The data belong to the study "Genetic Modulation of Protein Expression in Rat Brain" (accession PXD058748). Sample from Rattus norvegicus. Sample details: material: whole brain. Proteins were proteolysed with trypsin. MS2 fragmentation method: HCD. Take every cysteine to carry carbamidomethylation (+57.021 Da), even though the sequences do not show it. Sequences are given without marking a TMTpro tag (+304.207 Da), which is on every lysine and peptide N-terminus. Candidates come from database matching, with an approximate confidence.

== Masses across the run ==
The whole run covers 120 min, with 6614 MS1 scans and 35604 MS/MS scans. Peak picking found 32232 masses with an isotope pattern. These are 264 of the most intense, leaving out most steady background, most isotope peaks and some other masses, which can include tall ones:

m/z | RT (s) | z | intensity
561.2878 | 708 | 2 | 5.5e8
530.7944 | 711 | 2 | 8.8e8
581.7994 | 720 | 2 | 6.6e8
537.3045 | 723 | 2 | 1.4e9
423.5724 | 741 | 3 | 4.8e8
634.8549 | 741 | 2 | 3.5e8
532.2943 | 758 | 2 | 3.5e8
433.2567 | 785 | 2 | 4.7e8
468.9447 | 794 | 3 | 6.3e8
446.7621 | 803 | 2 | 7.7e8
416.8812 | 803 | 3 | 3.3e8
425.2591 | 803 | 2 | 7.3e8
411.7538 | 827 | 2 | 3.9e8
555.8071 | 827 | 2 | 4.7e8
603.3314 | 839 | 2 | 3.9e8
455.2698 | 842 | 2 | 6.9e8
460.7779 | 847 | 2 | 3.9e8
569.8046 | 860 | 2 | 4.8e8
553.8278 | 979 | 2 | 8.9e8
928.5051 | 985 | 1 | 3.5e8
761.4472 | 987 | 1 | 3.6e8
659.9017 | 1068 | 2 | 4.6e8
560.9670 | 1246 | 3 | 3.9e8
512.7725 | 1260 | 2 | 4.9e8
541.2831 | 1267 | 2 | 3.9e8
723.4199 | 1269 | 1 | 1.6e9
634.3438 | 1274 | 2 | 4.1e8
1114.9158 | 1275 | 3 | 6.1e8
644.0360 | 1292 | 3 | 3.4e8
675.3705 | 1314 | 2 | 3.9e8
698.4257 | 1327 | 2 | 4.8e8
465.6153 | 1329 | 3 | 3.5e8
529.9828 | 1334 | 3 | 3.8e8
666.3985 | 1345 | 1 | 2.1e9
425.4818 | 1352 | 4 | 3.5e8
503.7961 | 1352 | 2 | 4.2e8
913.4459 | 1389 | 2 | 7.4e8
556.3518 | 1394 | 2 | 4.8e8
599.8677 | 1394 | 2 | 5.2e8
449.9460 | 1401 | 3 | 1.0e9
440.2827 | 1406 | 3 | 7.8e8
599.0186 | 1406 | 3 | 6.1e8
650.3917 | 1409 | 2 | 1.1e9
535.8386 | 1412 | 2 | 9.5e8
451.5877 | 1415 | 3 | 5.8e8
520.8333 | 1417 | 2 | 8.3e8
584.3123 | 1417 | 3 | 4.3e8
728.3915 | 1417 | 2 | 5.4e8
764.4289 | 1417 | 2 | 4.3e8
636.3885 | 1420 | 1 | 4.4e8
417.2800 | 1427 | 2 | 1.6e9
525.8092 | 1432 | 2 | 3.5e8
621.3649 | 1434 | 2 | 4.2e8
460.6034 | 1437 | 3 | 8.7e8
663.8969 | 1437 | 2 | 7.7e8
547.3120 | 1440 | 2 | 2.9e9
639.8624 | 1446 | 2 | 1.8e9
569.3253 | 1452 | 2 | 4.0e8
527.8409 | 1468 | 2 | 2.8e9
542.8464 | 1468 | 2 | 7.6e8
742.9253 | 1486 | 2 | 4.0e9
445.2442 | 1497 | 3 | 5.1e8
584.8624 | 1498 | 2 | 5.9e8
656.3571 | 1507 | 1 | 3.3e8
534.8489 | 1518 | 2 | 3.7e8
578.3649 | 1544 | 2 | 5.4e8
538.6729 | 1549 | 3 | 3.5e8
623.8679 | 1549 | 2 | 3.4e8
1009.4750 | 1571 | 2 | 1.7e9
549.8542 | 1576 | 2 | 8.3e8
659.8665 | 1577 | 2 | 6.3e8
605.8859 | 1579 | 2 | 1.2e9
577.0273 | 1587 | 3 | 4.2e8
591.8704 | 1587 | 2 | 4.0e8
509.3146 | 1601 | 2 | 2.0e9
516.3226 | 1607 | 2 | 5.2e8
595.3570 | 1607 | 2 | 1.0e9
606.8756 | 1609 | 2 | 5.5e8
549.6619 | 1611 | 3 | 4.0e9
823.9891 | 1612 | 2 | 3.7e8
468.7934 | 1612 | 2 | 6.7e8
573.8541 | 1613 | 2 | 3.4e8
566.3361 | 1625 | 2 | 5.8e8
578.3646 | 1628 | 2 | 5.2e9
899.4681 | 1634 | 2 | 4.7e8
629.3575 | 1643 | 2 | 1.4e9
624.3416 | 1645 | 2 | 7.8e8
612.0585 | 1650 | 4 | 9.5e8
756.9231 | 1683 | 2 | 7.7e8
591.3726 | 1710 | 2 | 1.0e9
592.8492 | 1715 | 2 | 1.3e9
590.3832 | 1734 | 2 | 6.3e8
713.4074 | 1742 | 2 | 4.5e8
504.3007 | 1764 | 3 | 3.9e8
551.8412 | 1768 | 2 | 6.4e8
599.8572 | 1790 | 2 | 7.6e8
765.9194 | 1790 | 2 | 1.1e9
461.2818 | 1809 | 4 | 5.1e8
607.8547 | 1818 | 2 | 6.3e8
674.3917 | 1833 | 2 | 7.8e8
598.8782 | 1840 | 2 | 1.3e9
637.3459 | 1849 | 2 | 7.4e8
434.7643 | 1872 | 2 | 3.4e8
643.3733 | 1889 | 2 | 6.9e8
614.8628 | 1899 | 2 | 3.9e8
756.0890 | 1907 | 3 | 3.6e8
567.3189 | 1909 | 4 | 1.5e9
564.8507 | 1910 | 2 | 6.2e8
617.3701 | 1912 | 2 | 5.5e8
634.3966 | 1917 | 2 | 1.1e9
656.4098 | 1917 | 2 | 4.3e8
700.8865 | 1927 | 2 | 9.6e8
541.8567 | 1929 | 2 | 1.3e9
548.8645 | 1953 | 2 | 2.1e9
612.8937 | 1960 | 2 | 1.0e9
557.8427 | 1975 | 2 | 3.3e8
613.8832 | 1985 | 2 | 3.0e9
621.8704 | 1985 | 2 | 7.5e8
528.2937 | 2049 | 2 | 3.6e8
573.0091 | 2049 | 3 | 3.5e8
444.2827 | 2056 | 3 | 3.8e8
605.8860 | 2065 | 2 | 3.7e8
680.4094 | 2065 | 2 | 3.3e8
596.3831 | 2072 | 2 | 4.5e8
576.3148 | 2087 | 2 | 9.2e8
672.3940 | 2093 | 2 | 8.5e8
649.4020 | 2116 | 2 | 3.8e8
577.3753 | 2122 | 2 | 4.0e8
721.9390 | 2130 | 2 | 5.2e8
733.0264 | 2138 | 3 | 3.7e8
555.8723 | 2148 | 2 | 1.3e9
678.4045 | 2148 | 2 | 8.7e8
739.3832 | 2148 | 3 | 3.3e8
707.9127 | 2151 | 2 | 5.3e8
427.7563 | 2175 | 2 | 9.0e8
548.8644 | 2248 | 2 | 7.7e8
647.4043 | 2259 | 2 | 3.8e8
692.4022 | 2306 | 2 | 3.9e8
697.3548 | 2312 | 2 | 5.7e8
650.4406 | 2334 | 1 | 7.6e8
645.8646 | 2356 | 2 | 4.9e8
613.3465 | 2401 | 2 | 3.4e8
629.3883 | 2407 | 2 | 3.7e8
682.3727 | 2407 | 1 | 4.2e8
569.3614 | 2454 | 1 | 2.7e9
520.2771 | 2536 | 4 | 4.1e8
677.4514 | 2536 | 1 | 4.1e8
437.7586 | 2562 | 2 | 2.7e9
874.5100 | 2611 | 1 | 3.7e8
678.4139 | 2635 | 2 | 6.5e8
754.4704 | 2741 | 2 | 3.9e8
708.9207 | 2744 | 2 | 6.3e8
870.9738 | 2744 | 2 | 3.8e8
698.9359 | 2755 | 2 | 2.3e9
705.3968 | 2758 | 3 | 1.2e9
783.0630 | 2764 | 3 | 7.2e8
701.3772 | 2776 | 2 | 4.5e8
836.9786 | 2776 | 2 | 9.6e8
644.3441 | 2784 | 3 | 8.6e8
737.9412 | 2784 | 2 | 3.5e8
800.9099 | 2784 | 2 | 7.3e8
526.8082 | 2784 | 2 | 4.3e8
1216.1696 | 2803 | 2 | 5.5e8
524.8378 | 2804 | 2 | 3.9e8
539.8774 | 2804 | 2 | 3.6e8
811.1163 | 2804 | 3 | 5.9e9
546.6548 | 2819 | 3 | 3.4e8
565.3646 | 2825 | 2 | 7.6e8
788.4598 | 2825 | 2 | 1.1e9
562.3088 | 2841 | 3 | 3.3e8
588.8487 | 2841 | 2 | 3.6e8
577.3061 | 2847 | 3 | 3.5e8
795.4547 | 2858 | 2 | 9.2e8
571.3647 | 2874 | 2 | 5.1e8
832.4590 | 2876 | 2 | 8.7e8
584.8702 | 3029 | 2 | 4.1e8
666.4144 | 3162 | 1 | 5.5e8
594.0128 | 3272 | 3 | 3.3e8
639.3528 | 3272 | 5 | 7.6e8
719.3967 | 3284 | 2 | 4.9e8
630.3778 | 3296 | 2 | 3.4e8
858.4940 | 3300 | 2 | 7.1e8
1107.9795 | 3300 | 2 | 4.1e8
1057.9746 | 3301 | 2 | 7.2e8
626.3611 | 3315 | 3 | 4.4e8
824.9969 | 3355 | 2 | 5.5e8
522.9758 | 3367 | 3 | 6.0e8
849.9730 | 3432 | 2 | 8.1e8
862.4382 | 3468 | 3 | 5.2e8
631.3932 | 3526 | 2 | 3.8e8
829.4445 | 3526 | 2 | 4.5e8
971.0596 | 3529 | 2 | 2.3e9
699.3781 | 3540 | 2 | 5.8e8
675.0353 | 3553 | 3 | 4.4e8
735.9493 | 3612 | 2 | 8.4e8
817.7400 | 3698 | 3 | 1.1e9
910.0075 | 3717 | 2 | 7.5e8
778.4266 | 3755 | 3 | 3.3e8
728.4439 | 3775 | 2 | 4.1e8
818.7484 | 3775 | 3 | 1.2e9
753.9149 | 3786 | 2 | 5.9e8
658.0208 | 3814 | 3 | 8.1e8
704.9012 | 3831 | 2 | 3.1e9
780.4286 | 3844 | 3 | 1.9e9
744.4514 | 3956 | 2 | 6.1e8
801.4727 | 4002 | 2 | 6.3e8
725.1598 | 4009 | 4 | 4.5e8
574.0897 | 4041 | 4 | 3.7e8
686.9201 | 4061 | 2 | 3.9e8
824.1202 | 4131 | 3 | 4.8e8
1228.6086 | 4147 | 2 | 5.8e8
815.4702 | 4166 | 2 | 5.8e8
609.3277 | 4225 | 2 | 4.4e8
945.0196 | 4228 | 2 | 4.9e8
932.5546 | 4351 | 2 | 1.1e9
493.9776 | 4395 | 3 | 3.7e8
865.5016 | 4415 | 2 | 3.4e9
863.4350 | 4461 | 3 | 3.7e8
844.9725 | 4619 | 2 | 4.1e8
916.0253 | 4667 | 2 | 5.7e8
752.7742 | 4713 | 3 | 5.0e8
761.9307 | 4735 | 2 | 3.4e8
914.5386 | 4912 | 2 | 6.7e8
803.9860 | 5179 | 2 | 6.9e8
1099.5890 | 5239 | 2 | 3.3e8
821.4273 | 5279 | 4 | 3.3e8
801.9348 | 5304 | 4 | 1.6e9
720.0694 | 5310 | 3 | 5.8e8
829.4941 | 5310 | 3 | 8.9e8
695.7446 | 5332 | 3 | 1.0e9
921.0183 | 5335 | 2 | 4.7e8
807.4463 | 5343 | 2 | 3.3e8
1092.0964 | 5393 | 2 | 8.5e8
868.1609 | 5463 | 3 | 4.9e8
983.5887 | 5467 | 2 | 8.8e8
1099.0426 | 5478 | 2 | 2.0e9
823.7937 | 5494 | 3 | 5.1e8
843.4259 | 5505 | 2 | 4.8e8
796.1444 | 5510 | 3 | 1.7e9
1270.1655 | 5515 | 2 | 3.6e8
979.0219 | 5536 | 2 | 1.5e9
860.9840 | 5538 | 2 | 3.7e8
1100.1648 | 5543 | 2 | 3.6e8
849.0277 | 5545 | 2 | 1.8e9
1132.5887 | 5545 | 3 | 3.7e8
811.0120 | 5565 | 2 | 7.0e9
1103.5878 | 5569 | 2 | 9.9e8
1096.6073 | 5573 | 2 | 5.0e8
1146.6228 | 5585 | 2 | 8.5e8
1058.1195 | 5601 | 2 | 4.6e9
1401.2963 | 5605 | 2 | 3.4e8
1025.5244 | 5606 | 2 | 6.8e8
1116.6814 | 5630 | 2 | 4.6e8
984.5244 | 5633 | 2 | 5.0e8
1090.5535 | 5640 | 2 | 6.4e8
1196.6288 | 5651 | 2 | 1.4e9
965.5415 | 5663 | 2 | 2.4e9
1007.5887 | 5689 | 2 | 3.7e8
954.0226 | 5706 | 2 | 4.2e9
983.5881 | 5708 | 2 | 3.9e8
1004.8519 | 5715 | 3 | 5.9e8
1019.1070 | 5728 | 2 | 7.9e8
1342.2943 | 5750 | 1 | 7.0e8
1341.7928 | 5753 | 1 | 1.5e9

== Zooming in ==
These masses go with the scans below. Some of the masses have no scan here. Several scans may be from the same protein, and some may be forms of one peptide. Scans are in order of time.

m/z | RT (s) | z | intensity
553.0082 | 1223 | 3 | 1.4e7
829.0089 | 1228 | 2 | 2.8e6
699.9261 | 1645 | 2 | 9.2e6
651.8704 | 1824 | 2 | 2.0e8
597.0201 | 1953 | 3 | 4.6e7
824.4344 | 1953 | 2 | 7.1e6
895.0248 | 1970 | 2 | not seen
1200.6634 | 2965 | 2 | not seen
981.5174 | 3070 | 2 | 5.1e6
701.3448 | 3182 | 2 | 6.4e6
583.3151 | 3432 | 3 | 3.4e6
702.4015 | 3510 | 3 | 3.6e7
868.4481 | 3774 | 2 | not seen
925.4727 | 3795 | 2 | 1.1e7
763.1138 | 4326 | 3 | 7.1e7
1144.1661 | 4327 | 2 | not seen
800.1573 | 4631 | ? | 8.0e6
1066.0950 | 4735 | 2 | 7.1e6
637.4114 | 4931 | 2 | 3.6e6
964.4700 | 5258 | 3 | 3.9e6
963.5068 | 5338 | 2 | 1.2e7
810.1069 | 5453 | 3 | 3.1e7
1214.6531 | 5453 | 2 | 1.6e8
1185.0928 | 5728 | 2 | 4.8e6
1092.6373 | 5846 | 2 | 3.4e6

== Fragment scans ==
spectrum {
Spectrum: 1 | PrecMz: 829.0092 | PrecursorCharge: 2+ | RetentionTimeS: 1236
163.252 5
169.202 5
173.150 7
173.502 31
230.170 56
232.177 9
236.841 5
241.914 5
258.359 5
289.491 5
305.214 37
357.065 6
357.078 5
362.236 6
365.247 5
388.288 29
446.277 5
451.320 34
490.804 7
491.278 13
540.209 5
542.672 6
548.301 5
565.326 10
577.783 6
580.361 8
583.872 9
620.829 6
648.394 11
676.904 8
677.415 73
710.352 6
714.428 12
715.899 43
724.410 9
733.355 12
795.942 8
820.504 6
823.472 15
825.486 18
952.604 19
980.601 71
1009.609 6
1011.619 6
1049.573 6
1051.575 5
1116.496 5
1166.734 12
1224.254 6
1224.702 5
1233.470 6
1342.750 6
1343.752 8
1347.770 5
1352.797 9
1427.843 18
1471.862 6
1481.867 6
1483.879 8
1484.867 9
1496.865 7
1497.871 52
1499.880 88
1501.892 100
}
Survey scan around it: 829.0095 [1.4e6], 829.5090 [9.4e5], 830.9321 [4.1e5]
Identified fragments: y3 at 677.415 | b4 at 980.601 | whole tag at 305.214 | y1 at 451.320 | a4 at 952.604 | b2 at 491.278 | y5 at 1166.734 | y6^2 at 648.394 | y5^2 at 583.872 | y2 at 580.361 | b4^2 at 490.804 | b1 at 362.236 | b3 at 548.301
Call: GEGKPEK
Conf.: 95%
From: Transcription elongation factor A like 5 (Tceal5, M0RDJ7)

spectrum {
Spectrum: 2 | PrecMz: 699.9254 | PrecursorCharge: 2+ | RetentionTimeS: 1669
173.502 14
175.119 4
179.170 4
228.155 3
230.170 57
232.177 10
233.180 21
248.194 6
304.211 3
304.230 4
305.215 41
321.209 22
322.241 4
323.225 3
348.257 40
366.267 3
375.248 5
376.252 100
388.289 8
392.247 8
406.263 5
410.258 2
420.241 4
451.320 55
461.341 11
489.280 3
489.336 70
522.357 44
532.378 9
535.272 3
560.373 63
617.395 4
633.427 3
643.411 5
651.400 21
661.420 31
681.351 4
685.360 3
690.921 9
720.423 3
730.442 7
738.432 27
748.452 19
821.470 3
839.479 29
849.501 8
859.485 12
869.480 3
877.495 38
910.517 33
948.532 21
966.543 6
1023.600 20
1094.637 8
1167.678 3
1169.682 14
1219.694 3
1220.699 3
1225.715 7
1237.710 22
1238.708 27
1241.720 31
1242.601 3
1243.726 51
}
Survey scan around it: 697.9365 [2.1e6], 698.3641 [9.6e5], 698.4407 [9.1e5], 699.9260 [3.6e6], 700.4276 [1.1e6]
Identified fragments: b1 at 376.252 | b2 at 489.336 | b3 at 560.373 | y1 at 451.320 | y2 at 522.357 | whole tag at 305.215 | a1 at 348.257 | b6 at 877.495 | y6 at 910.517 | b4 at 661.420 | y5 at 839.479 | y4 at 738.432 | b7 at 948.532 | y3 at 651.400 | y7 at 1023.600 | b5 at 748.452 | b6-H2O at 859.485 | a2 at 461.341 | a3 at 532.378 | precursor-H2O^2 at 690.921 | a6 at 849.501 | b5-H2O at 730.442 | b4-H2O at 643.411 | y5^2 at 420.241 | y4-H2O at 720.423 | a4 at 633.427 | y5-H2O at 821.470
Call: ALATSEAK
Conf.: 99%
From: ARF GTPase-activating protein GIT1 (Git1, Q9Z272)

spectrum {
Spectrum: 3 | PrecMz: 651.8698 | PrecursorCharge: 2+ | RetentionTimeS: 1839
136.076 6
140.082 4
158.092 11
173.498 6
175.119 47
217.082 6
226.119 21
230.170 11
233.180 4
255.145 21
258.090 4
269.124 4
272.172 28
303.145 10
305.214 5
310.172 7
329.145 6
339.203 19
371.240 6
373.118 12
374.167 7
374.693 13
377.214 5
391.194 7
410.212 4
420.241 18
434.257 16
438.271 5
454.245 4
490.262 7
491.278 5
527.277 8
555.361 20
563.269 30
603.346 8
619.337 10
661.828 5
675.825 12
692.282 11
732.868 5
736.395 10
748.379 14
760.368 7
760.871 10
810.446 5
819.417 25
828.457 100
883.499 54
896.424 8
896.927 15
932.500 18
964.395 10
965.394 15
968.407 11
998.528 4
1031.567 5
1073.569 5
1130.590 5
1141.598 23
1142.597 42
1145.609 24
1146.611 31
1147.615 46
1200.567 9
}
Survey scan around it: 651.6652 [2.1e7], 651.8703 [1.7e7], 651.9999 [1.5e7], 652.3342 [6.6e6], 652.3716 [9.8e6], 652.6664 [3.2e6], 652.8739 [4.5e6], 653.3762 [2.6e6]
Identified fragments: y8 at 883.499 | y1 at 175.119 | y2 at 272.172 | b5 at 819.417 | y2-NH3 at 255.145 | y5 at 555.361 | b1 at 420.241 | b6 at 932.500 | b4 at 748.379 | y1-NH3 at 158.092 | b3 at 619.337 | y3 at 371.240 | internal AQE at 329.145 | whole tag at 305.214 | b2 at 491.278 | b7 at 1031.567
Call: DAQEALVPR
Conf.: 99%
From: Transcription elongation factor A like 5 (Tceal5, M0RDJ7)
Probable co-eluting peptide: EYRPCDPQLVSER (3+), giving y3 at 391.194 | y4 at 490.262 | y5 at 603.346 | y7 at 828.457 | y10 at 1200.567

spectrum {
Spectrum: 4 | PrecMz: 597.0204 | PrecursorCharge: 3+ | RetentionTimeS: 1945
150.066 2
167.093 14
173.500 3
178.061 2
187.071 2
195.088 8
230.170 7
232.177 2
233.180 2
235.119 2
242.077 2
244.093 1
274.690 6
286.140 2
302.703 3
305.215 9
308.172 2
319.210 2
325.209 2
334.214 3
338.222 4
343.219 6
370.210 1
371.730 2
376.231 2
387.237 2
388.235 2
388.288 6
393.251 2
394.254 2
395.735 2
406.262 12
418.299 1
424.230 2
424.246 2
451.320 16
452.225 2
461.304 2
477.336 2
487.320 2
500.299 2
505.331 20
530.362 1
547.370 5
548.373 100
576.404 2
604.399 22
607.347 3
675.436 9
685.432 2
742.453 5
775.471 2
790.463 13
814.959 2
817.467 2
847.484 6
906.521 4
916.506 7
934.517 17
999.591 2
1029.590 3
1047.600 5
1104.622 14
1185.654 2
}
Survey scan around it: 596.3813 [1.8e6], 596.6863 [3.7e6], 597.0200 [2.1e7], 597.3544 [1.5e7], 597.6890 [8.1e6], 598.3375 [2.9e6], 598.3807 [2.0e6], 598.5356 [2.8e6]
Identified fragments: y2 at 548.373 | b3 at 604.399 | b2 at 505.331 | b7 at 934.517 | y1 at 451.320 | internal GH-CO at 167.093 | b9 at 1104.622 | b5 at 790.463 | b1 at 406.262 | b4 at 675.436 | whole tag at 305.215 | internal GH at 195.088 | b7-H2O at 916.506 | y2^2 at 274.690 | b6 at 847.484 | y3^2 at 343.219 | y4 at 742.453 | b8 at 1047.600 | a7 at 906.521 | b8-H2O at 1029.590 | y7^2 at 500.299 | a3 at 576.404 | y9 at 1185.654 | internal HP at 235.119 | a2 at 477.336 | b2-H2O at 487.320 | internal LGH at 308.172 | y3 at 685.432 | internal VAD at 286.140 | internal AD at 187.071 | y4^2 at 371.730 | y7 at 999.591 | internal ADG at 244.093 | y2-H2O at 530.362
Call: TVVADGSLGHPK
Conf.: 99%
From: Paralemmin A kinase anchor protein (Pakap, A0A8I6A5A3)

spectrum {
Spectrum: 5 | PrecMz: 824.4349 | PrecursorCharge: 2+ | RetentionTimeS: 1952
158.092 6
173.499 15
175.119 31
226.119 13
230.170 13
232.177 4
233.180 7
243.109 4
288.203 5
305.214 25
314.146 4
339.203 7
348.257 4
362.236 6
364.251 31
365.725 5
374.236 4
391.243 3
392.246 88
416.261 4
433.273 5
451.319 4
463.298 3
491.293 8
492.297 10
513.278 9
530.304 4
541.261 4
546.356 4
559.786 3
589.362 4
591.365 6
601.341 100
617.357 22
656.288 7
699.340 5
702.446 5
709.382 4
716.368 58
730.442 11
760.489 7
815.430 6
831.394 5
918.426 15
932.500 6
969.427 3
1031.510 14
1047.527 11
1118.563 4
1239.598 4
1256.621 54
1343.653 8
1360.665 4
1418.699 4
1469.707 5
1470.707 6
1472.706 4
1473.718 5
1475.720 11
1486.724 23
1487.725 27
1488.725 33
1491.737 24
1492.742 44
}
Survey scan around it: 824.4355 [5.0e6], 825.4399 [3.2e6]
Identified fragments: y5 at 601.341 | b1 at 392.246 | y6 at 716.368 | y11 at 1256.621 | a1 at 364.251 | y1 at 175.119 | whole tag at 305.214 | b3 at 617.357 | y8 at 918.426 | y9 at 1031.510 | internal PQ at 226.119 | b4 at 730.442 | b7 at 1047.527 | y4-NH3 at 513.278 | internal PQLSDD at 656.288 | internal PQL at 339.203 | y1-NH3 at 158.092 | b6 at 932.500 | precursor-H2O^2 at 815.430 | a4 at 702.446 | y6-NH3 at 699.340 | y2 at 288.203 | y7 at 831.394 | y3 at 416.261 | internal PQLSD at 541.261 | b8 at 1118.563 | b10 at 1360.665 | a3 at 589.362 | internal NQ at 243.109 | y4 at 530.304 | y11-NH3 at 1239.598 | internal ANQ at 314.146
Call: SPQLSDDANQLR
Conf.: 99%
From: Paralemmin A kinase anchor protein (Pakap, A0A8I6A5A3)

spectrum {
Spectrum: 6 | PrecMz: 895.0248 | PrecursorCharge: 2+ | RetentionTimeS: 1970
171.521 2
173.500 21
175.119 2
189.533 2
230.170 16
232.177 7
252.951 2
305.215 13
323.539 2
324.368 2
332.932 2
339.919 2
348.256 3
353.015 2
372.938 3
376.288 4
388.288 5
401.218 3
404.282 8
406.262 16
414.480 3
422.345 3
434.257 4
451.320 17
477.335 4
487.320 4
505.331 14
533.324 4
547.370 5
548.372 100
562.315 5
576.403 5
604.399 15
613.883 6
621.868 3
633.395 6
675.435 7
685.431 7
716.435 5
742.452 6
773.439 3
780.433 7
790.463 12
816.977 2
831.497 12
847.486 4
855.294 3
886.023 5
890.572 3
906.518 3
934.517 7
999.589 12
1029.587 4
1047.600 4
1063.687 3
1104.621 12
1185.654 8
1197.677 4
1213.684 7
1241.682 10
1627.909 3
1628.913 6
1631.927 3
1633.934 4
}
Same neutral mass as scan 4, in a different charge state and at about the same time. The peaks in common include that scan's b8, b9, y1, y2, y3, y4, y7 and y9.
Identified fragments: y2 at 548.372 | y1 at 451.320 | b1 at 406.262 | b3 at 604.399 | b2 at 505.331 | whole tag at 305.215 | b5 at 790.463 | y7 at 999.589 | b9 at 1104.621 | b10 at 1241.682 | y9 at 1185.654 | a10 at 1213.684 | b4 at 675.435 | b7 at 934.517 | y3 at 685.431 | y4 at 742.452 | precursor-H2O^2 at 886.023 | a3 at 576.403 | b8 at 1047.600 | b6 at 847.486 | b8-H2O at 1029.587 | b2-H2O at 487.320 | a2 at 477.335 | a7 at 906.518
Call: TVVADGSLGHPK
Conf.: 99%
From: Paralemmin A kinase anchor protein (Pakap, A0A8I6A5A3)

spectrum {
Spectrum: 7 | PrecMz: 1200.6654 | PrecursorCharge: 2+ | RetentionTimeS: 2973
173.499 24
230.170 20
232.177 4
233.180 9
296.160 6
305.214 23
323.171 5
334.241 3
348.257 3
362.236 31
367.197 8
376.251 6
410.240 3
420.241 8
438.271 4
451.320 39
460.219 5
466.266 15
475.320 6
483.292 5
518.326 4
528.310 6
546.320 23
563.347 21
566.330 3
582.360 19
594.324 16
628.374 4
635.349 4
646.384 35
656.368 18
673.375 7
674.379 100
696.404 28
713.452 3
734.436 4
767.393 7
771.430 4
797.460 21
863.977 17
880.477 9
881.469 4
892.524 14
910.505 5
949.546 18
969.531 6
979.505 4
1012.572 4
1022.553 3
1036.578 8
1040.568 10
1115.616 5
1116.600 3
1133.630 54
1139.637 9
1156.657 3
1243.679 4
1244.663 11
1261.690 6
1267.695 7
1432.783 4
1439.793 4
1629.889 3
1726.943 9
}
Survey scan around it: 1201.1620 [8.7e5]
Identified fragments: b4 at 674.379 | y8 at 1133.630 | y1 at 451.320 | a4 at 646.384 | b1 at 362.236 | y3 at 696.404 | b3 at 546.320 | whole tag at 305.214 | y2 at 582.360 | b4-H2O at 656.368 | y6 at 949.546 | y14^2 at 863.977 | internal PPTAVQ at 594.324 | internal PPTAV at 466.266 | y5 at 892.524 | y9-NH3 at 1244.663 | b8 at 1040.568 | y14 at 1726.943 | b9 at 1139.637 | internal PPTA at 367.197 | y7 at 1036.578 | b10 at 1267.695 | b7 at 969.531 | internal PPT at 296.160 | y9 at 1261.690 | b3-H2O at 528.310 | internal QPP at 323.171 | y8-H2O at 1115.616 | a3 at 518.326 | b5 at 771.430 | y9-H2O at 1243.679 | a8 at 1012.572 | a1 at 334.241 | y8-NH3 at 1116.600 | b8-H2O at 1022.553 | y13 at 1629.889
Call: GPSQPPTAVQPSGPVNMK
Conf.: 99%
From: Paralemmin A kinase anchor protein (Pakap, A0A8I6A5A3)

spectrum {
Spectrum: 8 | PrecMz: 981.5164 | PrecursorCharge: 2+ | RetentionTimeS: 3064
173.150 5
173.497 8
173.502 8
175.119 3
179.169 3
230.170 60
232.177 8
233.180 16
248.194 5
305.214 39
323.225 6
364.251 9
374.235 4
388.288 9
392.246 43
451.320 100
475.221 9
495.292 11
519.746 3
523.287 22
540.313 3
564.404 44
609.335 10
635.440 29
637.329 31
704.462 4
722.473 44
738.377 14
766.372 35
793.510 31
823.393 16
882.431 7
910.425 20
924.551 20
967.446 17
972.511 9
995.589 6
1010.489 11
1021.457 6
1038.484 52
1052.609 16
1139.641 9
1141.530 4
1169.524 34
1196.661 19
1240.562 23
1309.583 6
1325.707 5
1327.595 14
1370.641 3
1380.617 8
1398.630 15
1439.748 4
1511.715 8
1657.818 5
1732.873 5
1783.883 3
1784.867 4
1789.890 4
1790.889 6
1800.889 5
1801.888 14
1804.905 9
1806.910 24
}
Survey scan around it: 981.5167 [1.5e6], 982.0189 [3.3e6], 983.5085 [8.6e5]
Identified fragments: y1 at 451.320 | b8 at 1038.484 | y2 at 564.404 | y4 at 722.473 | b1 at 392.246 | whole tag at 305.214 | b4 at 766.372 | b9 at 1169.524 | y5 at 793.510 | b3 at 637.329 | y3 at 635.440 | b10 at 1240.562 | b2 at 523.287 | y6 at 924.551 | b6 at 910.425 | y10 at 1196.661 | b7 at 967.446 | y8 at 1052.609 | b5 at 823.393 | b12 at 1398.630 | b11 at 1327.595 | a4 at 738.377 | a2 at 495.292 | a8 at 1010.489 | a3 at 609.335 | precursor-H2O^2 at 972.511 | y9 at 1139.641 | a1 at 364.251 | b13 at 1511.715 | b12-H2O at 1380.617 | a6 at 882.431 | b11-H2O at 1309.583 | y7 at 995.589 | b8-NH3 at 1021.457 | y11 at 1325.707 | a9 at 1141.530 | y4-H2O at 704.462 | y12 at 1439.748 | a12 at 1370.641
Call: SMNEGSGAMASALK
Conf.: 99%
From: Mannose-6-phosphate isomerase (Mpi, Q68FX1)

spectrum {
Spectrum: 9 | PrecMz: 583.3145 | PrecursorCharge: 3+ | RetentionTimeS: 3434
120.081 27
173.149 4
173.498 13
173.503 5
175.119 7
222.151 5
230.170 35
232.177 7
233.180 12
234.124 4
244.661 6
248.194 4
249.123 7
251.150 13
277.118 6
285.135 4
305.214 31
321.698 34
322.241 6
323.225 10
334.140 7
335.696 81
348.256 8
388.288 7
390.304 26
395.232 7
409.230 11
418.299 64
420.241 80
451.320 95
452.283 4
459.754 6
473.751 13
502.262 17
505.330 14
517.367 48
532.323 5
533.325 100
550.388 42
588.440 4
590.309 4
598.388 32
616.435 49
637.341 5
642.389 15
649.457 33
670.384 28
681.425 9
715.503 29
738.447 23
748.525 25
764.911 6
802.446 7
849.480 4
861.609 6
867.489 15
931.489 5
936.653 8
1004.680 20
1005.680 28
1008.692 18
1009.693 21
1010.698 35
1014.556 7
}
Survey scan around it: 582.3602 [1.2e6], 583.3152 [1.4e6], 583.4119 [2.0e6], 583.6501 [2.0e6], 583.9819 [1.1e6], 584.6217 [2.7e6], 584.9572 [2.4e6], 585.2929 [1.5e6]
Identified fragments: b2 at 533.325 | y1 at 451.320 | b3^2 at 335.696 | b1 at 420.241 | y2 at 598.388 | whole tag at 305.214 | b3 at 670.384 | imm F at 120.081 | y4-CH4SO at 738.447 | b6^2 at 502.262 | y5-CH4SO at 867.489 | a3 at 642.389 | a2 at 505.330 | b5^2 at 473.751 | internal LH at 251.150 | b4^2 at 409.230 | y3-CH4SO at 681.425 | internal FE-CO at 249.123 | y6-CH4SO at 1014.556 | y4 at 802.446 | internal FEG at 334.140 | internal FE at 277.118 | y5 at 931.489 | internal HF at 285.135
Call: DLHFEGM[Oxidation]FK
Conf.: 99%
From: ER membrane protein complex subunit 3 (Emc3, Q5U2V8)

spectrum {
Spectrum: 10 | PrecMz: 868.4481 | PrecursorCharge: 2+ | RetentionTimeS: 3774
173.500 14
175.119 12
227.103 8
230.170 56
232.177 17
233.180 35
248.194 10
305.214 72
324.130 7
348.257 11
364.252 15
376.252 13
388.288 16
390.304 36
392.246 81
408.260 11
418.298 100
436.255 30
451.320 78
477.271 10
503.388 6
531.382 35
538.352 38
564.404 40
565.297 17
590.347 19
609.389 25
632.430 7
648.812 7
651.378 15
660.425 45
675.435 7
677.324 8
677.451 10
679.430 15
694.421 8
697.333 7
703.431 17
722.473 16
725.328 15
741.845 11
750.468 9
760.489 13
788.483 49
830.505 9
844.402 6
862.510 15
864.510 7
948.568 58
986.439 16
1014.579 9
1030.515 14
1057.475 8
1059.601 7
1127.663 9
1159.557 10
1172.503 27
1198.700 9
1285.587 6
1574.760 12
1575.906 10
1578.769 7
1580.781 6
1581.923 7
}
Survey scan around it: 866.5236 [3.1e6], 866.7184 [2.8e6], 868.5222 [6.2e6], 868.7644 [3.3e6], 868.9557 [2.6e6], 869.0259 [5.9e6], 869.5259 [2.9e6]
Identified fragments: y1 at 451.320 | whole tag at 305.214 | y2 at 564.404 | b1 at 436.255 | b7 at 1172.503 | b2 at 565.297 | b5 at 986.439 | y3 at 679.430 | b3 at 725.328 | a1 at 408.260 | y4 at 750.468 | b6 at 1057.475 | a3 at 697.333 | y5 at 864.510 | b8 at 1285.587
Call: MECFNADLK
Conf.: 90%
From: Sorting nexin-30 (Snx30, A0A0G2JUF2)

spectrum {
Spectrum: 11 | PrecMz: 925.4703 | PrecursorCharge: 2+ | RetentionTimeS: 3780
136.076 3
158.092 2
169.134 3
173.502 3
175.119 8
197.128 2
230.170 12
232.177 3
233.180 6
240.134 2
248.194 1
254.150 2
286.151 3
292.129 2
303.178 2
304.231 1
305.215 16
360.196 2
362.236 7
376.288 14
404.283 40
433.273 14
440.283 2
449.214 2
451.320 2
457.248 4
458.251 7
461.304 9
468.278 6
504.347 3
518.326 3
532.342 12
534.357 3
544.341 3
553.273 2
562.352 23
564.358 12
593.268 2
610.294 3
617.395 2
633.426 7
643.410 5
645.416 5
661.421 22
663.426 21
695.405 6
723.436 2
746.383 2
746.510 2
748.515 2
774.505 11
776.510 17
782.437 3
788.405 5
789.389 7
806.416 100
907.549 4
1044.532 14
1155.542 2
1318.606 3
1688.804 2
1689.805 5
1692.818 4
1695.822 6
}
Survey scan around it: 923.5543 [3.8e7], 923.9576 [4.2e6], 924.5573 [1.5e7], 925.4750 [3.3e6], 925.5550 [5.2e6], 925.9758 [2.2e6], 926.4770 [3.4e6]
Identified fragments: y7 at 806.416 | whole tag at 305.215 | b2 at 433.273 | b7 at 1044.532 | b3 at 532.342 | y1 at 175.119 | b1 at 362.236 | y7-NH3 at 789.389 | b4 at 695.405 | y7-H2O at 788.405 | b5 at 782.437 | a3 at 504.347 | y2-NH3 at 286.151 | y11 at 1318.606 | y5 at 610.294 | imm Y at 136.076 | y3-NH3 at 449.214 | y5-NH3 at 593.268 | y10 at 1155.542 | y4 at 553.273 | y1-NH3 at 158.092 | internal PVG at 254.150 | y2 at 303.178
Call: GAVYSFDPVGSYQR
Conf.: 99%
From: Proteasome subunit beta type-1 (Psmb1, P18421)

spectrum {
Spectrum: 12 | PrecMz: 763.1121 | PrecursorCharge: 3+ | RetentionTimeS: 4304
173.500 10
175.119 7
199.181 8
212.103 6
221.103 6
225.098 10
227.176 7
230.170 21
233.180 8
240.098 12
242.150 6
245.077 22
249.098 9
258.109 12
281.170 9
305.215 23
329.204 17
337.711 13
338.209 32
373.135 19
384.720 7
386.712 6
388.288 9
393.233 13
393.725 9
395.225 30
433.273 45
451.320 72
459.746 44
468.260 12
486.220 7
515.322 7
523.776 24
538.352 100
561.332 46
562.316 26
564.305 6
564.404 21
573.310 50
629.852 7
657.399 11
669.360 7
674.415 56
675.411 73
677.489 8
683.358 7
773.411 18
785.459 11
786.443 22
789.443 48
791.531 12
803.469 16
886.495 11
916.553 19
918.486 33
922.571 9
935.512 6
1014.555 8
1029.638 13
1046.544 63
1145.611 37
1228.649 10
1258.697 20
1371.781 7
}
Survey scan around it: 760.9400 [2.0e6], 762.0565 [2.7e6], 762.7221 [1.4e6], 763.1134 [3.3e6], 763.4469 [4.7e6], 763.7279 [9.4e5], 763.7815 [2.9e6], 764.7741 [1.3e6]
Identified fragments: y2 at 538.352 | y3 at 675.411 | y1 at 451.320 | b6 at 1046.544 | b3 at 674.415 | b4 at 789.443 | b2 at 561.332 | b1 at 433.273 | b7 at 1145.611 | b5 at 918.486 | y3^2 at 338.209 | whole tag at 305.215 | internal DE at 245.077 | y4-NH3 at 786.443 | b8 at 1258.697 | internal DEQ at 373.135 | y5 at 916.553 | y3-H2O^2 at 329.204 | y4 at 803.469 | y6 at 1029.638 | y4-H2O^2 at 393.233 | internal EQ-H2O at 240.098 | internal EQ at 258.109 | y4-H2O at 785.459 | y3-H2O at 657.399 | internal HS at 225.098 | y4-NH3^2 at 393.725 | internal LL-CO at 199.181 | internal LL at 227.176 | internal QLDE at 486.220 | y6^2 at 515.322 | b9 at 1371.781 | internal QL at 242.150
Call: QQLDEQVLLLQHSK
Conf.: 99%
From: Paralemmin A kinase anchor protein (Pakap, A0A8I6A5A3)

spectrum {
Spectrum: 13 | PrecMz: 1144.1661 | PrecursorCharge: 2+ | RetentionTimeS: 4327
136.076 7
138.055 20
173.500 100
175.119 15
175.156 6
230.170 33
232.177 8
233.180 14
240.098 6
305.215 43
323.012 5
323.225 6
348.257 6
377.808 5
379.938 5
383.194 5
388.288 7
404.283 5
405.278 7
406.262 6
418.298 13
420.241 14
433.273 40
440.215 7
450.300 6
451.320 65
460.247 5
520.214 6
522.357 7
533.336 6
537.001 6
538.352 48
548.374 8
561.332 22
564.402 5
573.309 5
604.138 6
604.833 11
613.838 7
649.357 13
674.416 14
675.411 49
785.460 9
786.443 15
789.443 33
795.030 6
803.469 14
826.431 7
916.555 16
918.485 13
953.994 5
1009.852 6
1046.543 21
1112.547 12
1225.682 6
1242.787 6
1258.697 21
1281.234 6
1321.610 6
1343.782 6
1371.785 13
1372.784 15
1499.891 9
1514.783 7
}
Same neutral mass as scan 12, at another charge and at about the same time. Recurring here: scan 12's b6, b8, b9, y1, y2, y3, y4 and y5.
Identified fragments: y1 at 451.320 | y3 at 675.411 | y2 at 538.352 | whole tag at 305.215 | b1 at 433.273 | b4 at 789.443 | b2 at 561.332 | b8 at 1258.697 | b6 at 1046.543 | y5 at 916.555 | b9 13C at 1372.784 | y4-NH3 at 786.443 | y4 at 803.469 | b3 at 674.416 | b5 at 918.485 | b9 at 1371.785 | y4-H2O at 785.460 | a1 at 405.278 | a2 at 533.336 | a9 at 1343.782
Call: QQLDEQVLLLQHSK
Conf.: 99%
From: Paralemmin A kinase anchor protein (Pakap, A0A8I6A5A3)

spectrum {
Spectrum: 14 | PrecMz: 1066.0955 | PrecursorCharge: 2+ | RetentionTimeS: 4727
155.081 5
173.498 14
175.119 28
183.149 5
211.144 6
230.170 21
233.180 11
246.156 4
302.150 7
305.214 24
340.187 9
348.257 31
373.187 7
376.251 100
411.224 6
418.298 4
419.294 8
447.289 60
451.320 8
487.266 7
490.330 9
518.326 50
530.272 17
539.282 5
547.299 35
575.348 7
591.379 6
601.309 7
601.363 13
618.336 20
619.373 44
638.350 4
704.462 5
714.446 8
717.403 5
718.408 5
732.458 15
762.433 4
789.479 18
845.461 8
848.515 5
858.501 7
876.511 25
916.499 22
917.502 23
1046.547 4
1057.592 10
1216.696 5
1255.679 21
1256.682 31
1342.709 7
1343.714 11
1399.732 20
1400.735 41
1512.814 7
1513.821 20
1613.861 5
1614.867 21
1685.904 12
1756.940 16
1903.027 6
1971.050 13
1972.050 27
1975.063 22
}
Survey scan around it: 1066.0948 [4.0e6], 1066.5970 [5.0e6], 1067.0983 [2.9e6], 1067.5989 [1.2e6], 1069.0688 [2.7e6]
Identified fragments: b1 at 376.251 | b2 at 447.289 | b3 at 518.326 | b4 at 619.373 | y5 at 547.299 | a1 at 348.257 | y12 13C at 1256.682 | y1 at 175.119 | b7 at 876.511 | whole tag at 305.214 | y9 13C at 917.502 | y9 at 916.499 | y12 at 1255.679 | y14 at 1399.732 | y6 at 618.336 | b6 at 789.479 | y5-NH3 at 530.272 | b5 at 732.458 | b4-H2O at 601.363 | y13 13C at 1343.714 | a3 at 490.330 | internal PLE at 340.187 | b5-H2O at 714.446 | a2 at 419.294 | y8 at 845.461 | internal APGF at 373.187 | y13 at 1342.709 | b7-H2O at 858.501 | y15 at 1512.814 | y6-NH3 at 601.309 | internal PGF at 302.150 | a4 at 591.379 | internal PLEA at 411.224 | internal PL at 211.144 | internal PLEAQ at 539.282 | a7 at 848.515 | y16 at 1613.861 | a5 at 704.462 | internal PG at 155.081 | internal PL-CO at 183.149 | y7 at 717.403 | y2 at 246.156 | internal PLEAQV at 638.350
Call: AAATLGSPLEAQVAPGFAR
Conf.: 99%
From: Brain-enriched guanylate kinase-associated protein (Begain, O88881)

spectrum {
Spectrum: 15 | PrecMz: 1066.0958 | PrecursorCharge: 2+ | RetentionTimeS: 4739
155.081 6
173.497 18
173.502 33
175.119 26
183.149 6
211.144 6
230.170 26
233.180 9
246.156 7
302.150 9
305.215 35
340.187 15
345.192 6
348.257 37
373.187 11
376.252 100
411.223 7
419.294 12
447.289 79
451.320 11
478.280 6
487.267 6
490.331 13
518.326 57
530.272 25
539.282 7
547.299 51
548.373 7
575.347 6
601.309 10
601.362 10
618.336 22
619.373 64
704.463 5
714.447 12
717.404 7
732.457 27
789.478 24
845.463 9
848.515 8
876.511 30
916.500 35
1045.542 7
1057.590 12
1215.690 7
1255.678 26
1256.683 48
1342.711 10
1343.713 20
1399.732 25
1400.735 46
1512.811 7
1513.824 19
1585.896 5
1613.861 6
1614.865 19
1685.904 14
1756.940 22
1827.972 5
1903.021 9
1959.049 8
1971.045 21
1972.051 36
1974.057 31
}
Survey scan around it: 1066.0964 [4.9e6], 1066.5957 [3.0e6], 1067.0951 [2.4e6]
Same precursor as scan 14 and at about the same time. Shared peaks include that scan's y7, y8, y9, y12, y13, y14, y15 and y16.
Identified fragments: b1 at 376.252 | b2 at 447.289 | b4 at 619.373 | b3 at 518.326 | y5 at 547.299 | a1 at 348.257 | whole tag at 305.215 | y9 at 916.500 | b7 at 876.511 | b5 at 732.457 | y1 at 175.119 | y12 at 1255.678 | y14 at 1399.732 | y5-NH3 at 530.272 | b6 at 789.478 | y6 at 618.336 | internal PLE at 340.187 | a3 at 490.331 | precursor-NH3^2 at 1057.590 | b5-H2O at 714.447 | a2 at 419.294 | internal APGF at 373.187 | b4-H2O at 601.362 | y13 at 1342.711 | y6-NH3 at 601.309 | internal PGF at 302.150 | y8 at 845.463 | a7 at 848.515 | y10 at 1045.542 | y15 at 1512.811 | b10 at 1215.690 | y7 at 717.404 | y2 at 246.156 | internal PLEA at 411.223 | internal PLEAQ at 539.282 | internal PL-CO at 183.149 | y16 at 1613.861 | internal PG at 155.081 | internal PL at 211.144 | a5 at 704.463
Call: AAATLGSPLEAQVAPGFAR
Conf.: 99%
From: Brain-enriched guanylate kinase-associated protein (Begain, O88881)

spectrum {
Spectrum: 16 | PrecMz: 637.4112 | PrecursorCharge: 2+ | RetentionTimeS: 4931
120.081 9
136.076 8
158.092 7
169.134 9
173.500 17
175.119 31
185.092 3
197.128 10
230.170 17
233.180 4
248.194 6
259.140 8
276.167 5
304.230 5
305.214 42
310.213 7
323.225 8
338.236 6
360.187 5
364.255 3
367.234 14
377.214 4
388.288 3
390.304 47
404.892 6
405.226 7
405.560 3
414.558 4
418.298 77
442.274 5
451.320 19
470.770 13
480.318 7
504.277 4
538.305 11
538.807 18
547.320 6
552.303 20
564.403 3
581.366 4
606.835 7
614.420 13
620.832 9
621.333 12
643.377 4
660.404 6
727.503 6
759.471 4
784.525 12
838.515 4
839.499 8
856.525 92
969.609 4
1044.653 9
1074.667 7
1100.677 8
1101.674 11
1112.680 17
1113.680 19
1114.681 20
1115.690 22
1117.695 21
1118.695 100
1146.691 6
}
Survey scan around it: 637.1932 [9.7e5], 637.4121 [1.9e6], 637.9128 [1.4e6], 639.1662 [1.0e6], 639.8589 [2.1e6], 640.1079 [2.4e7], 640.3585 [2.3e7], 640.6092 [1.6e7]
Identified fragments: y8 at 856.525 | b1 at 418.298 | a1 at 390.304 | whole tag at 305.214 | y1 at 175.119 | internal PVLG at 367.234 | b3 at 614.420 | b5 at 784.525 | y8-NH3 at 839.499 | y2-NH3 at 259.140 | internal PVL at 310.213 | internal PVLGL at 480.318 | y1-NH3 at 158.092 | y5 at 547.320 | b4 at 727.503 | y6 at 660.404 | y2 at 276.167 | y3-NH3 at 360.187 | y6-NH3 at 643.377 | y8-H2O at 838.515 | y3 at 377.214 | internal PVLGLT at 581.366 | y7 at 759.471
Call: IPVLGLTTR
Conf.: 99%
From: Glutamate receptor ionotropic, NMDA 1 (Grin1, P35439)

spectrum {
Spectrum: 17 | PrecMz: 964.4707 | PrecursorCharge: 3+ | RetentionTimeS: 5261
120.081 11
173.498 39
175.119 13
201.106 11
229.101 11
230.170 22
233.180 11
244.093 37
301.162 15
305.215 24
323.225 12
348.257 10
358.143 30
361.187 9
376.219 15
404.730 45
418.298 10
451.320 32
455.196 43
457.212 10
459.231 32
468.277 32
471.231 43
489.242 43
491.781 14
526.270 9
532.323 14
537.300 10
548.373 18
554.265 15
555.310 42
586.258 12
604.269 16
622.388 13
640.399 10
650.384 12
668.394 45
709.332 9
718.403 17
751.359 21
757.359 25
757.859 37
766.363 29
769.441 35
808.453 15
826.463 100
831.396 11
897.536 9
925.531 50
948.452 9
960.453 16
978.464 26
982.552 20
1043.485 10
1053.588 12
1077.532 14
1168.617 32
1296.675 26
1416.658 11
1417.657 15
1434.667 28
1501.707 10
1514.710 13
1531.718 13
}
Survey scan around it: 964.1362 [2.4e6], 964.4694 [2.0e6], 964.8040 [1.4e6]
Identified fragments: b5 at 826.463 | b6 at 925.531 | b3 at 668.394 | y5-CH4SO at 489.242 | internal PPME at 455.196 | b2 at 555.310 | internal GAD at 244.093 | b4 at 769.441 | b9 at 1168.617 | b1 at 468.277 | internal PME at 358.143 | y13-CH4SO at 1434.667 | b10 at 1296.675 | y9-CH4SO at 978.464 | whole tag at 305.215 | b7 at 982.552 | y6-CH4SO at 604.269 | y3-H2O at 301.162 | internal PPMEV at 554.265 | b5-H2O at 808.453 | y10-CH4SO at 1077.532 | y1 at 175.119 | y14-CH4SO at 1531.718 | b3-H2O at 650.384 | b8 at 1053.588 | y8-CH4SO at 831.396 | imm F at 120.081 | internal PMEV at 457.212 | b2-H2O at 537.300 | a3 at 640.399 | a6 at 897.536 | internal VFN at 361.187
Call: YSITGVGADQPPMEVFNIDSM[Oxidation]SGR
Conf.: 45%
Other possibilities: YSITGVGADQPPM[Oxidation]EVFNIDSMSGR (confidence 40%)
The site of the modification is ambiguous.
From: Cadherin-4 (Cdh4, Q63149)

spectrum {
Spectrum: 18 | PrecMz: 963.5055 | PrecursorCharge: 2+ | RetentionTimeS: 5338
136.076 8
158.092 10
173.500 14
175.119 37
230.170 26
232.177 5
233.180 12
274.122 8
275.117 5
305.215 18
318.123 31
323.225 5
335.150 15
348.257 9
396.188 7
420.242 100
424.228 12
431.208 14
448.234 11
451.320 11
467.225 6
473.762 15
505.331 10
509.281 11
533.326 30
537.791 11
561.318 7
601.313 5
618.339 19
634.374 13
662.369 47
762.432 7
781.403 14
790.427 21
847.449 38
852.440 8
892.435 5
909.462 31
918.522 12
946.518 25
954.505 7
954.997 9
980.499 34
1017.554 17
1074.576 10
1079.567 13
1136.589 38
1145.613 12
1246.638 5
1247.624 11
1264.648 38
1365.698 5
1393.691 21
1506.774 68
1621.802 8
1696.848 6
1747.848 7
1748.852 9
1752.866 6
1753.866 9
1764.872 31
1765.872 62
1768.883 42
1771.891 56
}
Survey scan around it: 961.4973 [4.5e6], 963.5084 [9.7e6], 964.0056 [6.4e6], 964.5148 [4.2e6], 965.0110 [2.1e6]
Identified fragments: b1 at 420.242 | y14 at 1506.774 | b3 at 662.369 | b5 at 847.449 | y11 at 1136.589 | y12 at 1264.648 | y1 at 175.119 | y9 at 980.499 | y2-NH3 at 318.123 | y8 at 909.462 | b2 at 533.326 | b6 at 946.518 | b4 at 790.427 | y13 at 1393.691 | y5 at 618.339 | whole tag at 305.215 | b7 at 1017.554 | y2 at 335.150 | y6 at 781.403 | y3-NH3 at 431.208 | a3 at 634.374 | y10 at 1079.567 | b9 at 1145.613 | a6 at 918.522 | y3 at 448.234 | y12-NH3 at 1247.624 | a2 at 505.331 | y1-NH3 at 158.092 | b8 at 1074.576 | precursor-NH3^2 at 954.997 | internal LC at 274.122 | imm Y at 136.076 | y7 at 852.440 | precursor-H2O^2 at 954.505 | y4 at 561.318 | a4 at 762.432 | y5-NH3 at 601.313 | b11 at 1365.698 | y8-NH3 at 892.435
Call: DLEQGVAGAYGLLCR
Conf.: 99%
From: Glyoxylate reductase/hydroxypyruvate reductase (Grhpr, A0A8J8XIM5)

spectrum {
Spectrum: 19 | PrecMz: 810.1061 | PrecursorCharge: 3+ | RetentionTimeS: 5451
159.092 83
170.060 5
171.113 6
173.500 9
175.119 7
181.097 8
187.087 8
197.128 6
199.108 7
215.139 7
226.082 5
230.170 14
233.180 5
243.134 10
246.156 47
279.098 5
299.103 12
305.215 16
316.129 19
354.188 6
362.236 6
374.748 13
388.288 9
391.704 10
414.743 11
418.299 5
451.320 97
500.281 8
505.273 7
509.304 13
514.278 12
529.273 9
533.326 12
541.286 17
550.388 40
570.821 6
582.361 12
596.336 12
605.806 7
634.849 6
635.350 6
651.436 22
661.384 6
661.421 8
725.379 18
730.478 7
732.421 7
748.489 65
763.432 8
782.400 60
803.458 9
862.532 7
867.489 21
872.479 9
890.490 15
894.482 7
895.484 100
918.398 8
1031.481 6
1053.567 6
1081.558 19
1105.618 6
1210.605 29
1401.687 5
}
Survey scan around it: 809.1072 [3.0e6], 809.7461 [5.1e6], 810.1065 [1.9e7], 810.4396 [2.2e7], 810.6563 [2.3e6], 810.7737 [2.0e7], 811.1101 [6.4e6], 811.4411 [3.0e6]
Identified fragments: b6 at 895.484 | y1 at 451.320 | imm W at 159.092 | y4 at 748.489 | b5 at 782.400 | y2 at 550.388 | b8 at 1210.605 | y3 at 651.436 | a6 at 867.489 | internal WE at 316.129 | b7 at 1081.558 | b4 at 725.379 | whole tag at 305.215 | b2 at 509.304 | y4^2 at 374.748 | b3 at 596.336 | internal EI at 243.134 | internal PT-H2O at 181.097 | internal PT at 199.108 | y4-H2O at 730.478 | internal EI-CO at 215.139 | y5 at 862.532 | a7 at 1053.567 | internal GL at 171.113 | b1 at 362.236 | y7 at 1105.618
Call: GFSEGLWEIENNPTVK
Conf.: 99%
From: Hepatoma-derived growth factor (Hdgf, Q8VHK7)
Probable co-eluting peptide: LDQAASHLQQLMEEAPDAR (3+), giving y1 at 175.119 | y2 at 246.156 | y5 at 529.273 | b2 at 533.326 | b3 at 661.384 | b4 at 732.421 | b5 at 803.458 | b6 at 890.490 | y8 at 918.398 | y9 at 1031.481

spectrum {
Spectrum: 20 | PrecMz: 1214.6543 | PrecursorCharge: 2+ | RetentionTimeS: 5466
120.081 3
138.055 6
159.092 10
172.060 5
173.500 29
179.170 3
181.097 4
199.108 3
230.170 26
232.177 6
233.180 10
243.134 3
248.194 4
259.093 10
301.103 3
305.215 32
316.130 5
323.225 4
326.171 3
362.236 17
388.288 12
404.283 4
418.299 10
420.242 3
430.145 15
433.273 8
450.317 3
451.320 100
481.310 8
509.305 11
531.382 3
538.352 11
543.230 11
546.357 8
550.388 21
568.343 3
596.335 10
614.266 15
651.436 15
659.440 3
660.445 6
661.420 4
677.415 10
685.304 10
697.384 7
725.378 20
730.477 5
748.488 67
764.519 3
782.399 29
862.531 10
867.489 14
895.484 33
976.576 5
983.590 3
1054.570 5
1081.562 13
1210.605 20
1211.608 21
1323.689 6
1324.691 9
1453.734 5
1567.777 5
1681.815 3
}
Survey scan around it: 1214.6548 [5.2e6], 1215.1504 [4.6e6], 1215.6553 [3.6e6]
Same neutral mass as scan 19, in a different charge state and at about the same time. Recurring here: that scan's b6, b7, b8, y1, y2, y3, y4 and y5.
Identified fragments: y1 at 451.320 | y4 at 748.488 | b6 at 895.484 | whole tag at 305.215 | b5 at 782.399 | b8 13C at 1211.608 | y2 at 550.388 | b8 at 1210.605 | b4 at 725.378 | b1 at 362.236 | y3 at 651.436 | a6 at 867.489 | b7 at 1081.562 | b2 at 509.305 | imm W at 159.092 | y5 at 862.531 | b3 at 596.335 | b9 13C at 1324.691 | a2 at 481.310 | a4 at 697.384 | b9 at 1323.689 | y4-H2O at 730.477 | internal WE at 316.130 | y6 at 976.576 | internal PT-H2O at 181.097 | imm F at 120.081 | internal EI at 243.134 | internal PT at 199.108 | a3 at 568.343
Call: GFSEGLWEIENNPTVK
Conf.: 99%
From: Hepatoma-derived growth factor (Hdgf, Q8VHK7)

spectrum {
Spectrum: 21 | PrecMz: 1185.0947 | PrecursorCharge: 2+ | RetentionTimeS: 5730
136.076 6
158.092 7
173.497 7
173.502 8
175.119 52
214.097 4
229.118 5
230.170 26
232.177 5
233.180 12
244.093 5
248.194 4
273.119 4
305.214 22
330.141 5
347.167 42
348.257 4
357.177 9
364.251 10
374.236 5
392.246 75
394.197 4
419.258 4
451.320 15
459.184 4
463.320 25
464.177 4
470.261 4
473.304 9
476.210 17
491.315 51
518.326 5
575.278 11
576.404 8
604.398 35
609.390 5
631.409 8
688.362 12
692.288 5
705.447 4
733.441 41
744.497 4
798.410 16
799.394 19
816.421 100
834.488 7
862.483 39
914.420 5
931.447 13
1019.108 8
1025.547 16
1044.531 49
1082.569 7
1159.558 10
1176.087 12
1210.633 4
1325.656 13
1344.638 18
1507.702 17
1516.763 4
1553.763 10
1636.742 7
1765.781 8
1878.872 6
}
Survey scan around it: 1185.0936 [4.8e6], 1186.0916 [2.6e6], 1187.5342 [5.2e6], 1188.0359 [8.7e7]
Identified fragments: y7 at 816.421 | b1 at 392.246 | y1 at 175.119 | b2 at 491.315 | y9 at 1044.531 | y3 at 347.167 | b4 at 733.441 | b5 at 862.483 | b3 at 604.398 | a2 at 463.320 | whole tag at 305.214 | y7-NH3 at 799.394 | y12 at 1344.638 | y4 at 476.210 | y13 at 1507.702 | y7-H2O at 798.410 | b6 at 1025.547 | y8 at 931.447 | b9 at 1325.656 | y6 at 688.362 | precursor-H2O^2 at 1176.087 | y5 at 575.278 | b11 at 1553.763 | a1 at 364.251 | y10 at 1159.558 | internal QDL at 357.177 | b2-H2O at 473.304 | a3 at 576.404 | y15 at 1765.781 | a5 at 834.488 | y14 at 1636.742 | b7 at 1082.569 | y1-NH3 at 158.092 | y16 at 1878.872 | imm Y at 136.076 | internal QD at 244.093 | internal DL at 229.118 | y3-NH3 at 330.141 | y8-NH3 at 914.420 | internal YGQD at 464.177 | b8 at 1210.633 | a4 at 705.447 | y2-NH3 at 273.119 | internal LDQL at 470.261 | y4-NH3 at 459.184
Call: SVLEEYGQDLDQLVEGDR
Conf.: 99%
From: Neuralized-like protein 4 (Neurl4, D4A198)

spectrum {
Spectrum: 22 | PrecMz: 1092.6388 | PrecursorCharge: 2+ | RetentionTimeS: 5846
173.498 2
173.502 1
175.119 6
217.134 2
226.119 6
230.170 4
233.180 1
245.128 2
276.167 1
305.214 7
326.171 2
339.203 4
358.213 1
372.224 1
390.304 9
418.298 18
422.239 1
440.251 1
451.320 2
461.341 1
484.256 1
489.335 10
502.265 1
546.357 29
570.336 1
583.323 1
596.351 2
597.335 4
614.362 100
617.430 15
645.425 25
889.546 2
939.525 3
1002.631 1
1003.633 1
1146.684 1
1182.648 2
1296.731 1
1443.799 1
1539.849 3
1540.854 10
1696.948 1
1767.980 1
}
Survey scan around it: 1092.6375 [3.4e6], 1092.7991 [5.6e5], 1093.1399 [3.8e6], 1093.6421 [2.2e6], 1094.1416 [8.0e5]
Identified fragments: y5 at 614.362 | b3 at 546.357 | b4 at 645.425 | b1 at 418.298 | a4 at 617.430 | b2 at 489.335 | a1 at 390.304 | whole tag at 305.214 | y1 at 175.119 | internal PQ at 226.119 | y5-NH3 at 597.335 | internal PQL at 339.203 | y8 at 939.525 | y14 at 1539.849 | b6 at 889.546 | internal PLD at 326.171 | internal PF at 245.128 | y11 at 1182.648 | y5-H2O at 596.351 | internal PF-CO at 217.134 | y3-NH3 at 372.224 | b7 13C at 1003.633 | b7 at 1002.631 | b9 at 1146.684 | a2 at 461.341 | internal PFL at 358.213 | internal PFLGS at 502.265 | y2 at 276.167 | internal PQLT at 440.251
Call: LAGVPFLGSVPLDPQLTR
Conf.: 99%
From: Cytosolic Fe-S cluster assembly factor NUBP2 (Nubp2, Q68FS1)

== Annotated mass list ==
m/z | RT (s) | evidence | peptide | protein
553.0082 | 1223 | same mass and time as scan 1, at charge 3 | GEGKPEK | Tceal5
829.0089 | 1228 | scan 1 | GEGKPEK | Tceal5
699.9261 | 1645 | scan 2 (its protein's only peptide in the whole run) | ALATSEAK | Git1 (rests on one peptide)
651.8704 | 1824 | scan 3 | DAQEALVPR | Tceal5
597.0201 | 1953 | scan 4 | TVVADGSLGHPK | Pakap
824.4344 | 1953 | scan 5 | SPQLSDDANQLR | Pakap
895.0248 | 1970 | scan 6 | TVVADGSLGHPK | Pakap
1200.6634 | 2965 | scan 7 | GPSQPPTAVQPSGPVNMK | Pakap
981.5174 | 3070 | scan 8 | SMNEGSGAMASALK | Mpi
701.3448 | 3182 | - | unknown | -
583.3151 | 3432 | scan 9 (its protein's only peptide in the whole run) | DLHFEGM[Oxidation]FK | Emc3 (rests on one peptide)
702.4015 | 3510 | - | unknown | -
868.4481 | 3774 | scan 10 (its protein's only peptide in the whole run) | MECFNADLK | Snx30 (rests on one peptide)
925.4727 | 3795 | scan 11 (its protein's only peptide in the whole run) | GAVYSFDPVGSYQR | Psmb1 (rests on one peptide)
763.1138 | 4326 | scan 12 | QQLDEQVLLLQHSK | Pakap
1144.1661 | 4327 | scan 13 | QQLDEQVLLLQHSK | Pakap
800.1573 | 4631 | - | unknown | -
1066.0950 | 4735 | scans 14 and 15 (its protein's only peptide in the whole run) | AAATLGSPLEAQVAPGFAR | Begain (rests on one peptide)
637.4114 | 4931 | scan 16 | IPVLGLTTR | Grin1
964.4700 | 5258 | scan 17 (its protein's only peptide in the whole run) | YSITGVGADQPPMEVFNIDSM[Oxidation]SGR (site uncertain) | Cdh4 (rests on one peptide)
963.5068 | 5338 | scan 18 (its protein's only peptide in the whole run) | DLEQGVAGAYGLLCR | Grhpr (rests on one peptide)
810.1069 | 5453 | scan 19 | GFSEGLWEIENNPTVK | Hdgf
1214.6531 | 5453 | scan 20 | GFSEGLWEIENNPTVK | Hdgf
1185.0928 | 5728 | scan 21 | SVLEEYGQDLDQLVEGDR | Neurl4
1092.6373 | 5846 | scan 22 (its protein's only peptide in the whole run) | LAGVPFLGSVPLDPQLTR | Nubp2 (rests on one peptide)

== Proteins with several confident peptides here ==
- Scans 1 and 3: 2 peptides of Transcription elongation factor A like 5 (Tceal5, M0RDJ7). These scans cover residues 96-102 and 202-210 of its 235 residues.
- Scans 4, 5, 6, 7, 12 and 13: 4 peptides of Paralemmin A kinase anchor protein (Pakap, A0A8I6A5A3). These scans cover residues 31-44, 221-232, 394-405 and 1094-1111 of its 1299 residues.